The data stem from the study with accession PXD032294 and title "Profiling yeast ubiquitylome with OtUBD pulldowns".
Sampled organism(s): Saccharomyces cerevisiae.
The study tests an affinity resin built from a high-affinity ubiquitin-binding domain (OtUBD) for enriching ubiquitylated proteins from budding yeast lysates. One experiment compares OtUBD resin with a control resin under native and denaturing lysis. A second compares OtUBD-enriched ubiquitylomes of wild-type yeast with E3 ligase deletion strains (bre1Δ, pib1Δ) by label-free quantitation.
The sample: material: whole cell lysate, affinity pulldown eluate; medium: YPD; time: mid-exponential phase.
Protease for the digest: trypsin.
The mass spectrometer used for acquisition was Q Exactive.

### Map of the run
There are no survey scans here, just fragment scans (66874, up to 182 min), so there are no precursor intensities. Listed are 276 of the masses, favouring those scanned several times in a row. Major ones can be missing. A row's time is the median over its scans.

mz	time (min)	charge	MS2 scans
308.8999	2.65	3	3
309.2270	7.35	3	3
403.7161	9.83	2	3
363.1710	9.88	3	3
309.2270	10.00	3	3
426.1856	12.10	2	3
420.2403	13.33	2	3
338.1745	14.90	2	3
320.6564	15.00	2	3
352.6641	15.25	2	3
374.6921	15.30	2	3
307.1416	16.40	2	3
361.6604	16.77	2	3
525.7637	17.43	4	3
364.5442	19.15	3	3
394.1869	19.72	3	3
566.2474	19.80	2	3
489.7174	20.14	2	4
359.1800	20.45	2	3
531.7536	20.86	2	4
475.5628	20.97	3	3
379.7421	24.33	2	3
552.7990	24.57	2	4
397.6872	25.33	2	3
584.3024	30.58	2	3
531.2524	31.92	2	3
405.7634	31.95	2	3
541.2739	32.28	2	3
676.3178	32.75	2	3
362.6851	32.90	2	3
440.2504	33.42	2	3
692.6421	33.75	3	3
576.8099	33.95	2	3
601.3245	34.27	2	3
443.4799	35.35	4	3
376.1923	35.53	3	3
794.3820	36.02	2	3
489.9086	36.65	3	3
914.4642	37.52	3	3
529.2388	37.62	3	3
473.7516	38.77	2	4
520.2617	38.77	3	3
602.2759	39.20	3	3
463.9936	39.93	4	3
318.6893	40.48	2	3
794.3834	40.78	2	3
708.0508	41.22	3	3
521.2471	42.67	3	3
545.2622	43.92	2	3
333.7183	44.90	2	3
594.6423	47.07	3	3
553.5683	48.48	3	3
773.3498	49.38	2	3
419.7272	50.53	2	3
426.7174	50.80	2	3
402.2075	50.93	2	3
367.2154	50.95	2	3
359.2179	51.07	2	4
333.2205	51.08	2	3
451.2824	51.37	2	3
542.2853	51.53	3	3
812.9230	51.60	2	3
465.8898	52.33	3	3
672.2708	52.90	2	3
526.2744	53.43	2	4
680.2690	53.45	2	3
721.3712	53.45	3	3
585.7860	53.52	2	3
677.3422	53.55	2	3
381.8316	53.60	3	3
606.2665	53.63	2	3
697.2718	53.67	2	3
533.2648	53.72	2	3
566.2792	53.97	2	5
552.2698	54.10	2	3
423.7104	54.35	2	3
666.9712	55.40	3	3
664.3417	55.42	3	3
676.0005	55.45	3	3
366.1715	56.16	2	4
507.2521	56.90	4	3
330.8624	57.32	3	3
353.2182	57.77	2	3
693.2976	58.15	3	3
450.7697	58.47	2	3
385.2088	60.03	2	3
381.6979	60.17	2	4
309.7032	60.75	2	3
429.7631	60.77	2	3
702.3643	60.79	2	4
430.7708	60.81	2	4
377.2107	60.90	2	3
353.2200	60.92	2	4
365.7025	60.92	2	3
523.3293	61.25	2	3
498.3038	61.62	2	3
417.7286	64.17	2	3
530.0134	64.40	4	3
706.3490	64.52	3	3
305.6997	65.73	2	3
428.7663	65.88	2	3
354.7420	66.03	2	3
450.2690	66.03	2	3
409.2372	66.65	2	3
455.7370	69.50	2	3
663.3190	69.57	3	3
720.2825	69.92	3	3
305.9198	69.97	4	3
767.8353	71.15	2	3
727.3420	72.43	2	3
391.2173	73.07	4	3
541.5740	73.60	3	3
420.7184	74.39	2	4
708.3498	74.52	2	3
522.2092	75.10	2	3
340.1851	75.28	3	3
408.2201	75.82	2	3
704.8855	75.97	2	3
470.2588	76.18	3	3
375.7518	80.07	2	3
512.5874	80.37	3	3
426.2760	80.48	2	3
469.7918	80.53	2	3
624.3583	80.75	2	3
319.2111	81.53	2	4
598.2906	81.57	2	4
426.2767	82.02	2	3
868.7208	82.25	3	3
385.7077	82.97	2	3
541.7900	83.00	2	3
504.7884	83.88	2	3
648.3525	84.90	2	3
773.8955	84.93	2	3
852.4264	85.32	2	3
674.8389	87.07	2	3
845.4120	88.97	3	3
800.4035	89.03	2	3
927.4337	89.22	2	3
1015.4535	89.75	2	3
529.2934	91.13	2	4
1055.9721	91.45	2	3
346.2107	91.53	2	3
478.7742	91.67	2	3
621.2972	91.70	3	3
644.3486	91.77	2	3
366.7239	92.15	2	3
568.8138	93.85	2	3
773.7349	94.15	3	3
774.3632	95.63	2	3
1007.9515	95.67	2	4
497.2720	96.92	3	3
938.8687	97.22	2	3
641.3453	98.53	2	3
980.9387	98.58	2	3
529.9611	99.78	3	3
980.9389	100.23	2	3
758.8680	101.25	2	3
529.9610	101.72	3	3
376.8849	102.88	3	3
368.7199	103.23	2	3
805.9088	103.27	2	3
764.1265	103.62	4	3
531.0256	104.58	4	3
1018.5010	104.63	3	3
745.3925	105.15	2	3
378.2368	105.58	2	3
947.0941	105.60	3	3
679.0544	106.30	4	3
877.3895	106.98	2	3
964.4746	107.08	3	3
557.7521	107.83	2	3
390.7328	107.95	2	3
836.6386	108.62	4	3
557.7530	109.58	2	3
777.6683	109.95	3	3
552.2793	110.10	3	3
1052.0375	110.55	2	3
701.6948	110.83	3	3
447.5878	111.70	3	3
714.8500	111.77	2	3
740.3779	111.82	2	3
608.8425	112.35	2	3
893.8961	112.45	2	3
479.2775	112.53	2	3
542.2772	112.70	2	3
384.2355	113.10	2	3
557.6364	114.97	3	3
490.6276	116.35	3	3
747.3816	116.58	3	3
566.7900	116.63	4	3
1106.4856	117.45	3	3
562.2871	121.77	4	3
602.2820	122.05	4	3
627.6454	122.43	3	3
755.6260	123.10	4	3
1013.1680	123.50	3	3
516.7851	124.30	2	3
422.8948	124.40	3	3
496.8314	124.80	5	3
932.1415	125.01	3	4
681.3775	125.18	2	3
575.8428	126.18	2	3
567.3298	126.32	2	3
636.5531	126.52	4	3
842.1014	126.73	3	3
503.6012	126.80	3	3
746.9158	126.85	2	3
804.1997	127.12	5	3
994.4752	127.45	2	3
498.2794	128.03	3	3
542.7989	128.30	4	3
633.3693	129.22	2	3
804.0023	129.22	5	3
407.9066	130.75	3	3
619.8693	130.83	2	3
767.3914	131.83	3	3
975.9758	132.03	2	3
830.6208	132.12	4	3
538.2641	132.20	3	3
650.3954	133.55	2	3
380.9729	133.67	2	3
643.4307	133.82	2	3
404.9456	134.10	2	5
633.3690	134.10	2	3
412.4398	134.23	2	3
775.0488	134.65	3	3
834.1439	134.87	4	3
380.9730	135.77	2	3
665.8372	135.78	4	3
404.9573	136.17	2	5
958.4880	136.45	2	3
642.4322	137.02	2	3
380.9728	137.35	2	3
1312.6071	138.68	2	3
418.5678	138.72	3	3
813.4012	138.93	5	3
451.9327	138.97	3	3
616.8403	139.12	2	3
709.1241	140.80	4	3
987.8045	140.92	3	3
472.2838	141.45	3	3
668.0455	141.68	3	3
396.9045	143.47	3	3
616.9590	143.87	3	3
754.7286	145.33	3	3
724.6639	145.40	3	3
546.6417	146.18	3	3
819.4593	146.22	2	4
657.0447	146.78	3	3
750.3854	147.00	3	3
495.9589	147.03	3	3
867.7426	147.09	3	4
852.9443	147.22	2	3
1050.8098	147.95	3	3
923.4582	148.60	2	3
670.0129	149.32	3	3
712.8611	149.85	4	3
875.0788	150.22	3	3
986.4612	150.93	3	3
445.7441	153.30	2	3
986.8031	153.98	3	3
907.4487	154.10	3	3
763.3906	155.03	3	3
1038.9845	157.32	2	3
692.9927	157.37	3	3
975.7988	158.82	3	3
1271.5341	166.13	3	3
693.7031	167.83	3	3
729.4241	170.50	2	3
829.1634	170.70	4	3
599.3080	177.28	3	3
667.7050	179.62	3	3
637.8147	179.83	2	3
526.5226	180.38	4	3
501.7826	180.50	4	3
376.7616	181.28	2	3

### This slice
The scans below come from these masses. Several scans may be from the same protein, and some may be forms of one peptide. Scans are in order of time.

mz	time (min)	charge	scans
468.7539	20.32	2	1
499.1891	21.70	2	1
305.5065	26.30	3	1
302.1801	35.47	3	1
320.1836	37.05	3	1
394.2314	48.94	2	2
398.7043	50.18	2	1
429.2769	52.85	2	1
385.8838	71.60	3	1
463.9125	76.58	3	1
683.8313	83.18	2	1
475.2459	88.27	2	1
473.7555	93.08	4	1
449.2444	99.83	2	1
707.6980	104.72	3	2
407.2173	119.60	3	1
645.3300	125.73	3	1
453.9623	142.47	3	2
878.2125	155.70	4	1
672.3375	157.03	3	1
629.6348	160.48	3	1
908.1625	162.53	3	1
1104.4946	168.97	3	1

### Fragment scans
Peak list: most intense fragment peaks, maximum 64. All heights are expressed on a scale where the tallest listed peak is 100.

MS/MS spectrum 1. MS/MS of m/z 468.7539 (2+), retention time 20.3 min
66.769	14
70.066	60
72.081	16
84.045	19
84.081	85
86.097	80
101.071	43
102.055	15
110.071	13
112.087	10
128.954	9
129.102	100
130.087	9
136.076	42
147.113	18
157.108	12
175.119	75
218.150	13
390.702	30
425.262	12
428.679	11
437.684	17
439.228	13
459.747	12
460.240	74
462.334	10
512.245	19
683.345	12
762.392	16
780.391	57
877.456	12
Fragment matches:
- 86.097: imm. L/I
- 175.119: y1+
- 460.240: p-NH3++
- 70.066: imm. P
- 780.391: y6+
- 390.702: y6++
- 512.245: b4+
- 84.045: imm. E-H2O
- 762.392: b6+
- 102.055: imm. E
- 110.071: imm. H
- 157.108: y1-H2O+
- 459.747: p-H2O++
- 683.345: y5+
- 425.262: y3+
- 112.087: imm. R-NH3
Putative peptide: RPEEHLR
Probability: 95%
From: rRNA biogenesis protein RRP5 (RRP5, Q05022)

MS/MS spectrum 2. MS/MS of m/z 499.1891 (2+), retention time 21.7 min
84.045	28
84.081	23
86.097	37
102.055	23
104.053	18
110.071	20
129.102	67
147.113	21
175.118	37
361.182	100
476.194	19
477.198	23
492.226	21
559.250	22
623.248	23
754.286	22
Fragment matches:
- 361.182: y3+
- 175.118: y1+
- 84.045: imm. E-H2O
- 102.055: a1+
- 754.286: y6+
- 492.226: y4+
- 104.053: imm. M
Putative peptide: ENM(ox)DMGER
Probability: 55%
Next best: ENMDM(ox)GER (40%)
From: ATP-dependent rRNA helicase RRP3 (RRP3, P38712)

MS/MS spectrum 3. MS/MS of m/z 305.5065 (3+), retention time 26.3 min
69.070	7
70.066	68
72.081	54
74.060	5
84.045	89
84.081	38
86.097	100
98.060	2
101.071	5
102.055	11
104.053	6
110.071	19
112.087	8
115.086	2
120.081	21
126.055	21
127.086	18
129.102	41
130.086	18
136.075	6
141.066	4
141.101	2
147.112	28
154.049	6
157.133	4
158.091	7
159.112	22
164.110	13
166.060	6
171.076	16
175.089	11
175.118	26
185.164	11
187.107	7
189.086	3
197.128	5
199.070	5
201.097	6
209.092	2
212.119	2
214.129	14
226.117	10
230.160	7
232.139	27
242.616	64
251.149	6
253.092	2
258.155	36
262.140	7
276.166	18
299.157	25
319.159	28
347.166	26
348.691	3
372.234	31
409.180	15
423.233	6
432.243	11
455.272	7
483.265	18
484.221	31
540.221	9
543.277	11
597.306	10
Fragment matches:
- 86.097: imm. L/I
- 84.045: imm. Q-NH3
- 70.066: imm. P
- 129.102: y1-H2O+
- 84.081: imm. K-NH3
- 258.155: b2+
- 147.112: y1+
- 319.159: y3+
- 130.086: y1-NH3+
- 483.265: b4+
- 543.277: y5-NH3+
- 432.243: y4+
- 112.087: imm. R-NH3
- 455.272: a4+
- 230.160: a2+
- 262.140: y2+
- 101.071: imm. Q
- 74.060: y1++
Putative peptide: RTPQIGDK
Probability: 99%
From: DNA-directed RNA polymerase I subunit RPA135 (RPA135, P22138)

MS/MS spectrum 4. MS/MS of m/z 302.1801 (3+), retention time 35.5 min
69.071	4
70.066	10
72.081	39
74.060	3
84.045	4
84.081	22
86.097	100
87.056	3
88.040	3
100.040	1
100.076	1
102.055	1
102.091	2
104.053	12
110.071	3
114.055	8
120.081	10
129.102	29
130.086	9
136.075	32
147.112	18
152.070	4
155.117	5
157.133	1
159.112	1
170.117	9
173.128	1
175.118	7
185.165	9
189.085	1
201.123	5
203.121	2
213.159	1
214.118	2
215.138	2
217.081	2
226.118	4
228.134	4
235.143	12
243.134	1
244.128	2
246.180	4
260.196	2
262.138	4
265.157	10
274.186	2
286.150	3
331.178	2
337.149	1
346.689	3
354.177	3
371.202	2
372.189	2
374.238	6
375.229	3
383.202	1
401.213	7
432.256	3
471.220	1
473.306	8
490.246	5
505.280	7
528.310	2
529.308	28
Fragment matches:
- 86.097: imm. L/I
- 72.081: imm. V
- 136.075: imm. Y
- 129.102: y1-H2O+
- 529.308: y4+
- 84.081: imm. K-NH3
- 147.112: y1+
- 70.066: imm. P
- 265.157: y4++
- 185.165: a2+
- 130.086: y1-NH3+
- 84.045: imm. E-H2O
- 346.689: y5++
- 74.060: y1++
- 432.256: y3+
- 286.150: internal ER
- 371.202: b6-NH3++
- 102.055: imm. E
- 383.202: internal PER
- 213.159: b2+
Putative peptide: LVYPERK
Probability: 90%
From: rRNA biogenesis protein RRP5 (RRP5, Q05022)

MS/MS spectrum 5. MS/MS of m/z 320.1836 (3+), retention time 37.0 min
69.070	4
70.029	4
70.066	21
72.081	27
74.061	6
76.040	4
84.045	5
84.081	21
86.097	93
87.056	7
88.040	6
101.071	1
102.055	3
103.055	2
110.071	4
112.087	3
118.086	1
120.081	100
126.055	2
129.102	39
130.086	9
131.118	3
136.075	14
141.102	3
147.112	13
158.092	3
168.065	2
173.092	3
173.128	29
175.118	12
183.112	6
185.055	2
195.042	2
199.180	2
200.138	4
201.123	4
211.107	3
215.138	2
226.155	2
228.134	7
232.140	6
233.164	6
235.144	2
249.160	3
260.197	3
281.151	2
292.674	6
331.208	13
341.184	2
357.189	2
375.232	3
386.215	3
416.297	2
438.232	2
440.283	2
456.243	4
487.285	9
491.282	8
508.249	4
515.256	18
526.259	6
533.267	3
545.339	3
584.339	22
Fragment matches:
- 120.081: imm. F
- 86.097: imm. L/I
- 129.102: y1-H2O+
- 584.339: y5+
- 70.066: imm. P
- 84.081: imm. K-NH3
- 147.112: y1+
- 487.285: y4+
- 130.086: y1-NH3+
- 87.056: imm. N
- 228.134: internal IN
- 88.040: imm. D
- 292.674: y5++
- 233.164: a2+
- 74.061: y1++
- 200.138: internal IN-CO
- 226.155: internal PK
- 357.189: b3-H2O+
- 341.184: y6-NH3++
- 438.232: internal PPKD
- 235.144: y4-H2O++
Putative peptide: FINPPKDK
Probability: 90%
From: DNA-directed RNA polymerase I subunit RPA135 (RPA135, P22138)

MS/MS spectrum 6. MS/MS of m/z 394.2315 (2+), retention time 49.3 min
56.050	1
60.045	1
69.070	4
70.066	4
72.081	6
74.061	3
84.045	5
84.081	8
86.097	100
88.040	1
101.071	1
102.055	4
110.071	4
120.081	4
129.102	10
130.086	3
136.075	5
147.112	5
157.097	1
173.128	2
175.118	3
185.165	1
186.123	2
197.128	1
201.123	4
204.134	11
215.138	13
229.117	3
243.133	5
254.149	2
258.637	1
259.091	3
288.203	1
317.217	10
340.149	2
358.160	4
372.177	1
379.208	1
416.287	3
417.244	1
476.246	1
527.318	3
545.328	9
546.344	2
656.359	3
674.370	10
Fragment matches:
- 86.097: imm. L/I
- 215.138: a2+
- 204.134: y2+
- 674.370: y6+
- 317.217: y3+
- 129.102: y1-H2O+
- 545.328: y5+
- 84.081: imm. K-NH3
- 72.081: imm. V
- 243.133: b2+
- 147.112: y1+
- 84.045: imm. E-H2O
- 358.160: internal EEV
- 201.123: internal EV-CO
- 102.055: imm. E
- 229.117: internal EV
- 416.287: y4+
- 130.086: y1-NH3+
- 259.091: internal EE
- 656.359: y6-H2O+
- 527.318: y5-H2O+
- 340.149: internal EEV-H2O
- 186.123: y2-H2O+
- 372.177: b3+
Putative peptide: IEEVLGK
Probability: 99%
From: ATP-dependent rRNA helicase RRP3 (RRP3, P38712)

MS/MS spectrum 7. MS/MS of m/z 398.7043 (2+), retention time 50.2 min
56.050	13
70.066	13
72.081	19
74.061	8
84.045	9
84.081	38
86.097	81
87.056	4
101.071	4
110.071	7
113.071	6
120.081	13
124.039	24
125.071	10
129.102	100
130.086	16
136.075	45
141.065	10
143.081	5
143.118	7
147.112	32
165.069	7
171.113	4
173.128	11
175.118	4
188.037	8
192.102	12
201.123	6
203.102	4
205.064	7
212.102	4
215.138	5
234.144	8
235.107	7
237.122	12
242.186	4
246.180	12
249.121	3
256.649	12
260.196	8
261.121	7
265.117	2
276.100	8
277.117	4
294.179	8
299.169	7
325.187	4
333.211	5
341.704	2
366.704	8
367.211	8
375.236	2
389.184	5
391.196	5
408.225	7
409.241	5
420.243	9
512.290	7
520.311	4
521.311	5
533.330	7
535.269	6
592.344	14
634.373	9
Fragment matches:
- 129.102: y1-H2O+
- 86.097: imm. L/I
- 84.081: imm. K-NH3
- 147.112: y1+
- 130.086: y1-NH3+
- 592.344: y5+
- 120.081: imm. F
- 141.065: b2-CH4SO+
- 294.179: y2+
- 276.100: b3+
- 366.704: p-CH4SO++
- 299.169: internal AIN
- 408.225: y3+
- 205.064: b2+
- 389.184: b4+
- 521.311: y4+
- 391.196: y3-NH3+
- 325.187: b4-CH4SO+
- 87.056: imm. N
- 212.102: b3-CH4SO+
Putative peptide: GM(ox)AINFK
Probability: 99%
From: DNA-directed RNA polymerase I subunit RPA135 (RPA135, P22138)

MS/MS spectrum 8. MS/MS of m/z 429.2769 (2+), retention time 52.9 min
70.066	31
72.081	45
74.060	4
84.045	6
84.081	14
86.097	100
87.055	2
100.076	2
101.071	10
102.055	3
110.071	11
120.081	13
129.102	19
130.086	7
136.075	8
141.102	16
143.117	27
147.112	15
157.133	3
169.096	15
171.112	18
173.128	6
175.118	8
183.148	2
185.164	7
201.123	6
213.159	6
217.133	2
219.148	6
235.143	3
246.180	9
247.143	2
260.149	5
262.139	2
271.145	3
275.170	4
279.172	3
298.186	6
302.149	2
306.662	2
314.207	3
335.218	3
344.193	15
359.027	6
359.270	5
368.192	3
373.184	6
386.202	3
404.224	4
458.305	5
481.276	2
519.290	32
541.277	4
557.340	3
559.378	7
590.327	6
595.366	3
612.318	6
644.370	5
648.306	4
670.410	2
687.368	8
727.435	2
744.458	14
Fragment matches:
- 86.097: imm. L/I
- 72.081: imm. V
- 143.117: a2+
- 129.102: y1-H2O+
- 171.112: b2+
- 147.112: y1+
- 744.458: y7+
- 84.081: imm. K-NH3
- 101.071: imm. Q
- 246.180: y2+
- 185.164: internal VI-CO
- 130.086: y1-NH3+
- 559.378: y5+
- 173.128: internal TV-CO
- 84.045: imm. Q-NH3
- 201.123: internal TV
- 213.159: internal VI
- 74.060: imm. T
- 386.202: internal GQTV
- 314.207: internal TVI
- 335.218: y6-H2O++
- 727.435: y7-NH3+
- 481.276: b5-H2O+
- 670.410: y6-NH3+
Putative peptide: LGQTVIVK
Probability: 99%
From: rRNA biogenesis protein RRP5 (RRP5, Q05022)

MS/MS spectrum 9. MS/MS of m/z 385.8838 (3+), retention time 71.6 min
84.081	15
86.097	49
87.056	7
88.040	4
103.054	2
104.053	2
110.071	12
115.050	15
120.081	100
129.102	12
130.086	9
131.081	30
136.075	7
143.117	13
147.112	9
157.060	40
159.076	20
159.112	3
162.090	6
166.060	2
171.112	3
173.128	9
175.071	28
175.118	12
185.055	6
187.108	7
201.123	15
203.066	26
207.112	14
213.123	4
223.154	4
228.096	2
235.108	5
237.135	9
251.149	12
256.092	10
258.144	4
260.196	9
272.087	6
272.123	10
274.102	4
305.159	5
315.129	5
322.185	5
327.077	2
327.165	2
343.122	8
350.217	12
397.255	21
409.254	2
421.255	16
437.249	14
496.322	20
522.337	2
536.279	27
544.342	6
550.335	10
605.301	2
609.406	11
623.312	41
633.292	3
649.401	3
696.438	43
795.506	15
Fragment matches:
- 86.097: imm. L/I
- 696.438: y6+
- 175.071: a2+
- 203.066: b2+
- 397.255: y3+
- 496.322: y4+
- 84.081: imm. K-NH3
- 795.506: y7+
- 437.249: internal SIVH
- 129.102: y1-H2O+
- 110.071: imm. H
- 350.217: internal IVH
- 609.406: y5+
- 256.092: internal DSA-H2O
- 130.086: y1-NH3+
- 147.112: y1+
- 260.196: y2+
- 343.122: b4-H2O+
- 272.087: b3-H2O+
- 185.055: b2-H2O+
- 258.144: internal SAV
- 88.040: imm. D
- 274.102: internal DSA
Putative peptide: SDSAVSIVHLK
Probability: 99%
From: Glycerol-3-phosphate dehydrogenase [NAD(+)] 2, mitochondrial (GPD2, P41911)

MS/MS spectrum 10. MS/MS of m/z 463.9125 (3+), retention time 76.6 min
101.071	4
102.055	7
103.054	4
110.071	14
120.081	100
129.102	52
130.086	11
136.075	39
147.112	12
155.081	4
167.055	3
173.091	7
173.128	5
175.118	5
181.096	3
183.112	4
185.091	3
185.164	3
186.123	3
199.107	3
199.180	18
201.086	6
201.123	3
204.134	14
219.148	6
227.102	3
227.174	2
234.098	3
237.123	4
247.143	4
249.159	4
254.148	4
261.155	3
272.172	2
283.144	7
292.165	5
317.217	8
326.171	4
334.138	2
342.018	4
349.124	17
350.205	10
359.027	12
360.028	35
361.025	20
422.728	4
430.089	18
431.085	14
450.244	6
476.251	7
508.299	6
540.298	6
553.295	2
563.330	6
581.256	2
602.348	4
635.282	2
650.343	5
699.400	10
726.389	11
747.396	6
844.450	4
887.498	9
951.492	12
Fragment matches:
- 120.081: imm. F
- 129.102: y1-H2O+
- 136.075: imm. Y
- 204.134: y2+
- 951.492: y8+
- 147.112: y1+
- 130.086: y1-NH3+
- 887.498: y8-CH4SO+
- 317.217: y3+
- 476.251: y8++
- 283.144: a2+
- 508.299: y9-CH4SO++
- 540.298: y9++
- 101.071: imm. Q
- 186.123: y2-H2O+
- 635.282: internal PM(ox)QYV
Putative peptide: FYKPM(ox)QYVLGK
Probability: 99%
From: rRNA biogenesis protein RRP5 (RRP5, Q05022)

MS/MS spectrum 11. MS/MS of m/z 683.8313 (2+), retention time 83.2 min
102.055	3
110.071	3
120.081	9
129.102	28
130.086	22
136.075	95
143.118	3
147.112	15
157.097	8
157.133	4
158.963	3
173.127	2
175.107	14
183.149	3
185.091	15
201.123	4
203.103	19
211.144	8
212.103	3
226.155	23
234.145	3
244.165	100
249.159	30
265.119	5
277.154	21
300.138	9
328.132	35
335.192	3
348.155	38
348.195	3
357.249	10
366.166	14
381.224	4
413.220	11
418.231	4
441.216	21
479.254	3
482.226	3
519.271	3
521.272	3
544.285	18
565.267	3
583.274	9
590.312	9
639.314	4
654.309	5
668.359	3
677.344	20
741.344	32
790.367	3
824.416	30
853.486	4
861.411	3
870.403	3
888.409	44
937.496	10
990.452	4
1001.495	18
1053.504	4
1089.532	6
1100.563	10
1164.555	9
Fragment matches:
- 136.075: imm. Y
- 888.409: y8+
- 348.155: b3-H2O+
- 741.344: y7+
- 249.159: internal YL-CO
- 824.416: y8-CH4SO+
- 129.102: y1-H2O+
- 130.086: y1-NH3+
- 277.154: internal YL
- 677.344: y7-CH4SO+
- 203.103: b2+
- 1001.495: y9+
- 147.112: y1+
- 185.091: b2-H2O+
- 175.107: a2+
- 366.166: b3+
- 1100.563: y10-CH4SO+
- 937.496: y9-CH4SO+
- 1164.555: y10+
- 120.081: imm. F
- 583.274: y5+
- 590.312: y6-CH4SO+
- 654.309: y6+
- 265.119: internal TY
- 418.231: y4-CH4SO+
- 482.226: y4+
- 479.254: b4+
- 565.267: y5-H2O+
- 234.145: y2+
- 870.403: y8-H2O+
- 335.192: y3+
Putative peptide: TTYLFSATM(ox)TSK
Probability: 99%
From: ATP-dependent rRNA helicase RRP3 (RRP3, P38712)

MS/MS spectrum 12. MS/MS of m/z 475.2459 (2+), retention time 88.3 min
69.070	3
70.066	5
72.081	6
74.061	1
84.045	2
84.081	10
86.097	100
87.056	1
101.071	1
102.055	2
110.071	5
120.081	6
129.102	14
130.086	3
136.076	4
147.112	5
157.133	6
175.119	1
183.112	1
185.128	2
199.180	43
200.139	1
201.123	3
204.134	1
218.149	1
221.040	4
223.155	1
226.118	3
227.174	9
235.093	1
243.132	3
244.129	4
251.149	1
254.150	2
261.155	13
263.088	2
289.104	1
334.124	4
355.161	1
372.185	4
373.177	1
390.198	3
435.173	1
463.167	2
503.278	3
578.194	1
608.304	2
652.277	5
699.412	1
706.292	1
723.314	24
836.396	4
Fragment matches:
- 86.097: imm. L/I
- 199.180: a2+
- 723.314: y6+
- 129.102: y1-H2O+
- 261.155: y2+
- 84.081: imm. K-NH3
- 227.174: b2+
- 157.133: internal IA-CO
- 147.112: y1+
- 652.277: y5+
- 334.124: internal IAC(mmts)
- 221.040: internal AC(mmts)
- 836.396: y7+
- 372.185: y3-H2O+
- 244.129: y2-NH3+
- 130.086: y1-NH3+
- 503.278: y4+
- 390.198: y3+
- 243.132: internal LE
- 185.128: internal IA
- 463.167: internal AC(mmts)LE
- 84.045: imm. E-H2O
- 102.055: imm. E
- 263.088: internal C(mmts)L
- 235.093: internal C(mmts)L-CO
- 706.292: y6-NH3+
- 87.056: imm. N
Putative peptide: IIAC(mmts)LENK
Probability: 99%
From: rRNA biogenesis protein RRP5 (RRP5, Q05022)

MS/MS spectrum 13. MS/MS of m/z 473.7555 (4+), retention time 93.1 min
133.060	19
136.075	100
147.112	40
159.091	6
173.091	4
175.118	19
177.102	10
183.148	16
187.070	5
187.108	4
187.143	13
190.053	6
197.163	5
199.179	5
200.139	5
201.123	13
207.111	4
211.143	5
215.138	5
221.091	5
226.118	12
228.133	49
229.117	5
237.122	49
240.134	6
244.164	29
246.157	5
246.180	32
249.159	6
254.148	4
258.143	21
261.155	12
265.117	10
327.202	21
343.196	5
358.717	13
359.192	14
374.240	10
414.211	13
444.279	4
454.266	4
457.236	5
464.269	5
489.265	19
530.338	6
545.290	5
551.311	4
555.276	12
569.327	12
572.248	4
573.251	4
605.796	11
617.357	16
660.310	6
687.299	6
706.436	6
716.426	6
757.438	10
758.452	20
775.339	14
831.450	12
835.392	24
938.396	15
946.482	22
Fragment matches:
- 136.075: imm. Y
- 228.133: internal LN
- 237.122: internal TY-CO
- 147.112: y1+
- 946.482: y8+
- 258.143: b2+
- 489.265: y4+
- 617.357: y5+
- 183.148: internal LP-CO
- 359.192: b3+
- 201.123: internal DL-CO
- 187.143: internal TL-CO
- 358.717: y6++
- 261.155: y2+
- 555.276: y9++
- 569.327: b5+
- 831.450: y7+
- 605.796: y10++
- 265.117: internal TY
- 374.240: y3+
- 716.426: y6+
- 240.134: b2-H2O+
- 343.196: internal DVK
- 229.117: internal DL
- 211.143: internal LP
- 200.139: internal LN-CO
- 215.138: internal TL
- 551.311: b5-H2O+
- 454.266: b4-H2O+
Putative peptide: KETLPLTYDDVKDLNK
Probability: 99%
From: rRNA biogenesis protein RRP5 (RRP5, Q05022)

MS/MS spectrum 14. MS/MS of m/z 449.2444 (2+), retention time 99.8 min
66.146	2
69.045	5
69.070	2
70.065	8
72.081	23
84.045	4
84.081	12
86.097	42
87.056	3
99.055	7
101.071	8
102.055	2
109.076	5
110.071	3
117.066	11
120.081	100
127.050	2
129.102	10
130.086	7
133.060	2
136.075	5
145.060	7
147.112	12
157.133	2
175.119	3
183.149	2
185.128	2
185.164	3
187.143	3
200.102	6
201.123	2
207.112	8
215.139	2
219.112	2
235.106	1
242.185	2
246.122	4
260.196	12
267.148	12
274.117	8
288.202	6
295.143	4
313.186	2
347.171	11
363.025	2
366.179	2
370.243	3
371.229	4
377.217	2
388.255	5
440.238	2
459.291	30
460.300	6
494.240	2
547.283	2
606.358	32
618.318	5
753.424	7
Fragment matches:
- 120.081: imm. F
- 86.097: imm. L/I
- 606.358: y5+
- 459.291: y4+
- 147.112: y1+
- 260.196: y2+
- 84.081: imm. K-NH3
- 267.148: internal FF-CO
- 347.171: internal FAQ
- 117.066: a2+
- 129.102: y1-H2O+
- 101.071: imm. Q
- 274.117: b3-H2O+
- 207.112: internal SF-CO
- 753.424: y6+
- 145.060: b2+
- 130.086: y1-NH3+
- 200.102: internal AQ
- 388.255: y3+
- 295.143: internal FF
- 371.229: y3-NH3+
- 84.045: imm. Q-NH3
- 370.243: y3-H2O+
- 313.186: internal AQL
- 219.112: internal FA
- 242.185: y2-H2O+
- 127.050: b2-H2O+
- 440.238: p-H2O++
- 494.240: internal FFAQ
- 366.179: internal FFA
- 377.217: y6++
- 235.106: internal SF
Putative peptide: GSFFAQLK
Probability: 99%
From: DNA-directed RNA polymerase I subunit RPA135 (RPA135, P22138)

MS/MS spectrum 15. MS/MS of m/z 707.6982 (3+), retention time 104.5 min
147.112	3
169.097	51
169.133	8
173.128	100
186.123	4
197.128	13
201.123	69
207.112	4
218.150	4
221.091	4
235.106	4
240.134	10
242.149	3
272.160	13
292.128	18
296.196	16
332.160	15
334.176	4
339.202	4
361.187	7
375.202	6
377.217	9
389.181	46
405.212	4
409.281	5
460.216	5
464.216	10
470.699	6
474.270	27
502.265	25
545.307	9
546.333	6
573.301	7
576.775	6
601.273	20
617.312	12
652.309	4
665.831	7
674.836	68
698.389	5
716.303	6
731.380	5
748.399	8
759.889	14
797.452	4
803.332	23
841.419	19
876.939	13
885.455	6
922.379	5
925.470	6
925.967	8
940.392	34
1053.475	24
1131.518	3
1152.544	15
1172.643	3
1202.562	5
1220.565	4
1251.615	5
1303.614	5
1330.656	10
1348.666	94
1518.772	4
Fragment matches: no ion series assigned
Putative peptide: none found

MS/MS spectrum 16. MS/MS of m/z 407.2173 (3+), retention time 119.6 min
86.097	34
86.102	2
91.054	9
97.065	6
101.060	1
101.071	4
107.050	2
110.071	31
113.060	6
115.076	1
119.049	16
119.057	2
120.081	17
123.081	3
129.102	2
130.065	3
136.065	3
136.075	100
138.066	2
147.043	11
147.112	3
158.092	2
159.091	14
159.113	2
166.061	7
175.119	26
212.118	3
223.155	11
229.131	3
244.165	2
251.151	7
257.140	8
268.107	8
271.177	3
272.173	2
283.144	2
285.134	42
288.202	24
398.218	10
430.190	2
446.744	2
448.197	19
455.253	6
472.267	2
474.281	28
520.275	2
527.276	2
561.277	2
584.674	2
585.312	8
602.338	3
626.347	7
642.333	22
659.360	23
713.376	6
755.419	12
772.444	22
Fragment matches:
- 136.075: imm. Y
- 285.134: internal FH
- 86.097: imm. L/I
- 110.071: imm. H
- 474.281: y3+
- 175.119: y1+
- 288.202: y2+
- 659.360: y5+
- 642.333: y5-NH3+
- 772.444: y6+
- 448.197: b3+
- 120.081: imm. F
- 159.091: imm. W
- 755.419: y6-NH3+
- 223.155: internal HI-CO
- 398.218: internal FHI
- 585.312: y4-NH3+
- 257.140: internal FH-CO
- 251.151: internal HI
- 455.253: y7++
- 101.071: imm. Q
- 602.338: y4+
- 229.131: y3-NH3++
- 271.177: y2-NH3+
- 446.744: y7-NH3++
- 283.144: a2+
- 561.277: b4+
- 430.190: b3-H2O+
- 158.092: y1-NH3+
- 520.275: y8-NH3++
Putative peptide: YFHIGQWLR
Probability: 99%
From: rRNA biogenesis protein RRP5 (RRP5, Q05022)

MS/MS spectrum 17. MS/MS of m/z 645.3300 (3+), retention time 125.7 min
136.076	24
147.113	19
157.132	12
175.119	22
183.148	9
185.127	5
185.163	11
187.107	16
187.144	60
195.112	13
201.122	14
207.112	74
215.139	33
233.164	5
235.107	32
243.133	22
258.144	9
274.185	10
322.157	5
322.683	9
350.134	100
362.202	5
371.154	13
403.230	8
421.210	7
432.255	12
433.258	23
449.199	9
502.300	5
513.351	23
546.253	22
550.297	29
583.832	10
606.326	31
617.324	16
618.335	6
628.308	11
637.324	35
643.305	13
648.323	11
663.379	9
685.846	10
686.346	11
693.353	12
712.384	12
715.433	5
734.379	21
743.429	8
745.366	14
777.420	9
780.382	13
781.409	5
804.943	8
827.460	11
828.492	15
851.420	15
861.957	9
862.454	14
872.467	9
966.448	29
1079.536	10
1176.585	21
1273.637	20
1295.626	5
Fragment matches:
- 550.297: y4+
- 175.119: y1+
- 274.185: y2+
- 663.379: y5+
- 777.420: y6+
- 403.230: y3+
Putative peptide: LKWSVNNGEENLFEVR
Probability: 90%
From: DNA-directed RNA polymerase I subunit RPA135 (RPA135, P22138)

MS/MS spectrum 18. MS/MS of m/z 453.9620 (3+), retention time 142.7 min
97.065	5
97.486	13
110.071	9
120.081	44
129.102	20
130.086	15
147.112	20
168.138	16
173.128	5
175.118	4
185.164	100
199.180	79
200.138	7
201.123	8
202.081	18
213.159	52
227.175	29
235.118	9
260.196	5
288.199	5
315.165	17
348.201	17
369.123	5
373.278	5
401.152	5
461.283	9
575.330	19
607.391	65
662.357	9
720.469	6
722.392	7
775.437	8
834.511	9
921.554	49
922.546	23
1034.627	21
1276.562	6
Fragment matches:
- 185.164: a2+
- 199.180: internal LI-CO
- 607.391: y5+
- 213.159: b2+
- 921.554: y8+
- 227.175: internal LI
- 1034.627: y9+
- 129.102: y1-H2O+
- 147.112: y1+
- 202.081: internal SN
- 315.165: internal LSN
- 348.201: internal LPH
- 130.086: y1-NH3+
- 834.511: y7+
- 461.283: y8++
- 235.118: internal PH
- 110.071: imm. H
- 201.123: internal LS
- 720.469: y6+
- 373.278: y3+
- 260.196: y2+
- 173.128: internal LS-CO
Putative peptide: VLILSNLPHILK
Probability: 99%
From: rRNA biogenesis protein RRP5 (RRP5, Q05022)

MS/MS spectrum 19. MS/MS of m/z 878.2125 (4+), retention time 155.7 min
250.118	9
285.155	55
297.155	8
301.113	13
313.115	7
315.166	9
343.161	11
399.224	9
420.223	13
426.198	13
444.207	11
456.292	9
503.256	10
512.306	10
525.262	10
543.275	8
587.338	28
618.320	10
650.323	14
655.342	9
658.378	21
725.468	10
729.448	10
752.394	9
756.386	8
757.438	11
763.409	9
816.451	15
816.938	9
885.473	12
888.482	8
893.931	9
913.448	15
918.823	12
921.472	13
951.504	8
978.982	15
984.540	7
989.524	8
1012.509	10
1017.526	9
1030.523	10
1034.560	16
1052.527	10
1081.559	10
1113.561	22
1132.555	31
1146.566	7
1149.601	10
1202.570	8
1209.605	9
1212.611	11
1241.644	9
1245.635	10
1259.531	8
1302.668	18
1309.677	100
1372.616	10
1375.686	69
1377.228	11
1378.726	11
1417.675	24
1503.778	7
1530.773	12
Fragment matches:
- 1375.686: y13+
- 1132.555: y11-NH3+
- 1034.560: y10+
- 650.323: y6+
- 921.472: y9+
- 426.198: b4-H2O+
- 343.161: b3+
- 1377.228: y26++
- 444.207: b4+
- 618.320: b12++
- 525.262: b5-H2O+
- 1081.559: b11-NH3+
- 1030.523: y19++
- 503.256: y5+
- 1149.601: y11+
- 763.409: y7+
- 315.166: a3+
- 752.394: y14++
- 1017.526: y10-NH3+
- 1241.644: y23++
- 756.386: b7+
- 951.504: y27+++
- 543.275: b5+
- 989.524: y28+++
- 1503.778: y14+
Putative peptide: LDNTVNVTGLAHITEIADKKPEDLSALFGVGDR with an M+1 precursor
Probability: 99%
From: rRNA biogenesis protein RRP5 (RRP5, Q05022)

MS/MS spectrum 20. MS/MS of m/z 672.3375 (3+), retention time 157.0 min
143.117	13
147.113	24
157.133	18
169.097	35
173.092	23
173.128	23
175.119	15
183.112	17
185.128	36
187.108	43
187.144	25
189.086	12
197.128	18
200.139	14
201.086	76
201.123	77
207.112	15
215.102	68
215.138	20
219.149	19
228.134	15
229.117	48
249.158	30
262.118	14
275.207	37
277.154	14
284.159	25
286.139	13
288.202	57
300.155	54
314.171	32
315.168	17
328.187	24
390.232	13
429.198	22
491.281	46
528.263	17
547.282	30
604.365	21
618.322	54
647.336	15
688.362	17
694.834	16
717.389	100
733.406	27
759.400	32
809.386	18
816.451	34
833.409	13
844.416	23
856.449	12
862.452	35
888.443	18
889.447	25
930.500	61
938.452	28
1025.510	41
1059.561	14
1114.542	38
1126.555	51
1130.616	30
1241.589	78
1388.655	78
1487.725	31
Fragment matches:
- 1388.655: y11+
- 1241.589: y10+
- 215.102: b2+
- 300.155: internal DIA
- 1126.555: y9+
- 491.281: y4+
- 187.108: a2+
- 1025.510: y8+
- 275.207: y2+
- 862.452: y7+
- 314.171: internal IAE
- 1487.725: y12+
- 733.406: y6+
- 328.187: b3+
- 147.113: y1+
- 844.416: y14++
- 429.198: internal DIAE
- 604.365: y5+
- 528.263: b5+
- 694.834: y11++
- 390.232: y3+
Putative peptide: VDIAEVFDTYEEITDKK
Probability: 90%
From: rRNA biogenesis protein RRP5 (RRP5, Q05022)

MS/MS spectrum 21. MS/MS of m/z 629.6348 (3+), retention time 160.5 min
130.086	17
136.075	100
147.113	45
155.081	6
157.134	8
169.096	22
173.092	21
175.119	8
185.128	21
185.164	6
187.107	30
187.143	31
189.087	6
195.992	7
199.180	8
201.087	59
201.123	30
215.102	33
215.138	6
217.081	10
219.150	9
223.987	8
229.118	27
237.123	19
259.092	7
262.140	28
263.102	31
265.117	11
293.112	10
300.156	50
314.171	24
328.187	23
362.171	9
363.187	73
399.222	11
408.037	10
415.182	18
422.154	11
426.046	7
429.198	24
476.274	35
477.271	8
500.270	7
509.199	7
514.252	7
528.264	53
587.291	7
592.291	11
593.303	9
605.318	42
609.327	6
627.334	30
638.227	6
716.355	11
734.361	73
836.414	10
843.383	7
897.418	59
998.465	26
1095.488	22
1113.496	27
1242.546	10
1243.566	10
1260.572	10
Against scan 20, this peptide measures about 128.11 Da lighter. Shared peaks include scan 20's b2+, b3+, b5+ and y1+. Moved by the same mass: that scan's y7+ to 734.361 (y6+ here), y8+ to 897.418 (y7+ here), y9+ to 998.465 (y8+ here), y10+ to 1113.496 (y9+ here), y11+ to 1260.572 (y10+ here).
Fragment matches:
- 136.075: imm. Y
- 734.361: y6+
- 363.187: y3+
- 201.087: internal AE
- 897.418: y7+
- 528.264: b5+
- 300.156: internal DIA
- 147.113: y1+
- 605.318: y5+
- 476.274: y4+
- 215.102: b2+
- 187.143: internal IT-CO
- 263.102: internal FD
- 187.107: a2+
- 201.123: internal DI-CO
- 627.334: b6+
- 262.140: y2+
- 229.118: internal DI
- 1113.496: y9+
- 998.465: y8+
- 314.171: internal IAE
- 429.198: internal DIAE
- 328.187: b3+
- 1095.488: y9-H2O+
- 173.092: y3-H2O++
- 185.128: internal IA
- 237.123: internal TY-CO
- 130.086: y1-NH3+
- 422.154: internal YEE
- 265.117: internal TY
- 399.222: b4+
- 217.081: internal DT
- 1260.572: y10+
- 1242.546: y10-H2O+
- 293.112: internal YE
- 362.171: internal VFD
- 157.134: internal IA-CO
- 259.092: internal EE
- 500.270: a5+
- 609.327: b6-H2O+
- 189.087: internal DT-CO
- 215.138: internal IT
Putative peptide: VDIAEVFDTYEEITDK
Probability: 99%
From: rRNA biogenesis protein RRP5 (RRP5, Q05022)

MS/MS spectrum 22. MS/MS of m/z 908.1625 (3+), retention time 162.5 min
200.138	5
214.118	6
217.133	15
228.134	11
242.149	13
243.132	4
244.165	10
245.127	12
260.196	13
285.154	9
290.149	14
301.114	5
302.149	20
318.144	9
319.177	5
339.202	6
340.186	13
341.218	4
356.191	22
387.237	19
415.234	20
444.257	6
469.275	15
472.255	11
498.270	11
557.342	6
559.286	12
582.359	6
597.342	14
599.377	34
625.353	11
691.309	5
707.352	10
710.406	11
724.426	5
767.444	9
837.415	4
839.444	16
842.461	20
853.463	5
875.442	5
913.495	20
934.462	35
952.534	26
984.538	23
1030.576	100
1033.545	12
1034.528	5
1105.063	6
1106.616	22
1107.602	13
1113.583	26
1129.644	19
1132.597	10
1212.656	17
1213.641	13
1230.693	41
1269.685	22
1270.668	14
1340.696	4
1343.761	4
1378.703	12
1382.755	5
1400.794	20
Fragment matches:
- 599.377: y5+
- 952.534: b9+
- 1113.583: y10+
- 984.538: y9+
- 1106.616: b11+
- 1269.685: b12+
- 913.495: y8+
- 842.461: y7+
- 1212.656: y11+
- 839.444: b8+
- 340.186: internal PIE
- 260.196: y2+
- 559.286: internal PGYIQ
- 625.353: b6+
- 710.406: y6-NH3+
- 318.144: internal PGY
- 339.202: internal QPI
- 582.359: y5-NH3+
- 1382.755: b13+
- 724.426: b7+
- 341.218: internal IQV
- 1340.696: y12+
Putative peptide: VPDLSLVDLPGYIQVEAADQPIELK
Probability: 90%
From: Dynamin-like GTPase MGM1, mitochondrial (MGM1, P32266)

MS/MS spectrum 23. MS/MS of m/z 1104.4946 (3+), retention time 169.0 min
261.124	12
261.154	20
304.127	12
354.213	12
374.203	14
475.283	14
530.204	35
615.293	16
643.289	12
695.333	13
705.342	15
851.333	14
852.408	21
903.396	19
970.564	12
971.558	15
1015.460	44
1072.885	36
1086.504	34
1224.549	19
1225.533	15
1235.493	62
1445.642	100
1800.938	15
Fragment matches:
- 1445.642: y12+
- 1235.493: y10+
- 1015.460: y8+
- 530.204: b5+
- 1086.504: y9+
- 852.408: y7+
- 261.154: y2+
- 903.396: b8+
- 615.293: a6+
- 705.342: y6+
- 475.283: y4+
- 374.203: internal LPY
- 695.333: internal PYIGTY
- 643.289: b6+
- 261.124: internal PY
Putative peptide: LDEDGLPYIGTYVEEGDPIC(mmts)AYFDDTLNK
Probability: 90%
From: DNA-directed RNA polymerase I subunit RPA135 (RPA135, P22138)

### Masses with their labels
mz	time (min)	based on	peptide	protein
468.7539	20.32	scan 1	RPEEHLR	RRP5
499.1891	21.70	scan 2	ENM(ox)DMGER (site uncertain)	RRP3
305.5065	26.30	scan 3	RTPQIGDK	RPA135
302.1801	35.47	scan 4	LVYPERK	RRP5
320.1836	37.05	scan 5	FINPPKDK	RPA135
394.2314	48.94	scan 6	IEEVLGK	RRP3
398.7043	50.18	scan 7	GM(ox)AINFK	RPA135
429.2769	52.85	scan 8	LGQTVIVK	RRP5
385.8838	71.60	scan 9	SDSAVSIVHLK	GPD2
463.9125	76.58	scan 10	FYKPM(ox)QYVLGK	RRP5
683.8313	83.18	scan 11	TTYLFSATM(ox)TSK	RRP3
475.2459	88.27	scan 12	IIAC(mmts)LENK	RRP5
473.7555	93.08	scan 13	KETLPLTYDDVKDLNK	RRP5
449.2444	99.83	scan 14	GSFFAQLK	RPA135
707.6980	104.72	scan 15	unassigned	-
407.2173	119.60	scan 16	YFHIGQWLR	RRP5
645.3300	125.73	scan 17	LKWSVNNGEENLFEVR	RPA135
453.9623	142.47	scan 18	VLILSNLPHILK	RRP5
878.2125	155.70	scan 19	LDNTVNVTGLAHITEIADKKPEDLSALFGVGDR with an M+1 precursor	RRP5
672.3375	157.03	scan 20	VDIAEVFDTYEEITDKK	RRP5
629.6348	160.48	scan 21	VDIAEVFDTYEEITDK	RRP5
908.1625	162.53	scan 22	VPDLSLVDLPGYIQVEAADQPIELK	MGM1
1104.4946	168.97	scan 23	LDEDGLPYIGTYVEEGDPIC(mmts)AYFDDTLNK	RPA135

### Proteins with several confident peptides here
- Scans 1, 4, 8, 10, 12, 13, 16, 18, 19, 20 and 21: 11 peptides of rRNA biogenesis protein RRP5 (RRP5, Q05022). These scans cover residues 207-215, 392-399, 404-415, 549-555, 646-660, 778-793, 922-938, 1220-1230 and 1284-1316 of its 1729 residues.
- Scans 2, 6 and 11: 3 peptides of ATP-dependent rRNA helicase RRP3 (RRP3, P38712). These scans cover residues 258-269, 436-442 and 494-501 of its 501 residues.
- Scans 3, 5, 7, 14, 17 and 23: 6 peptides of DNA-directed RNA polymerase I subunit RPA135 (RPA135, P22138). These scans cover residues 25-32, 141-156, 435-441, 506-513, 840-868 and 909-916 of its 1203 residues.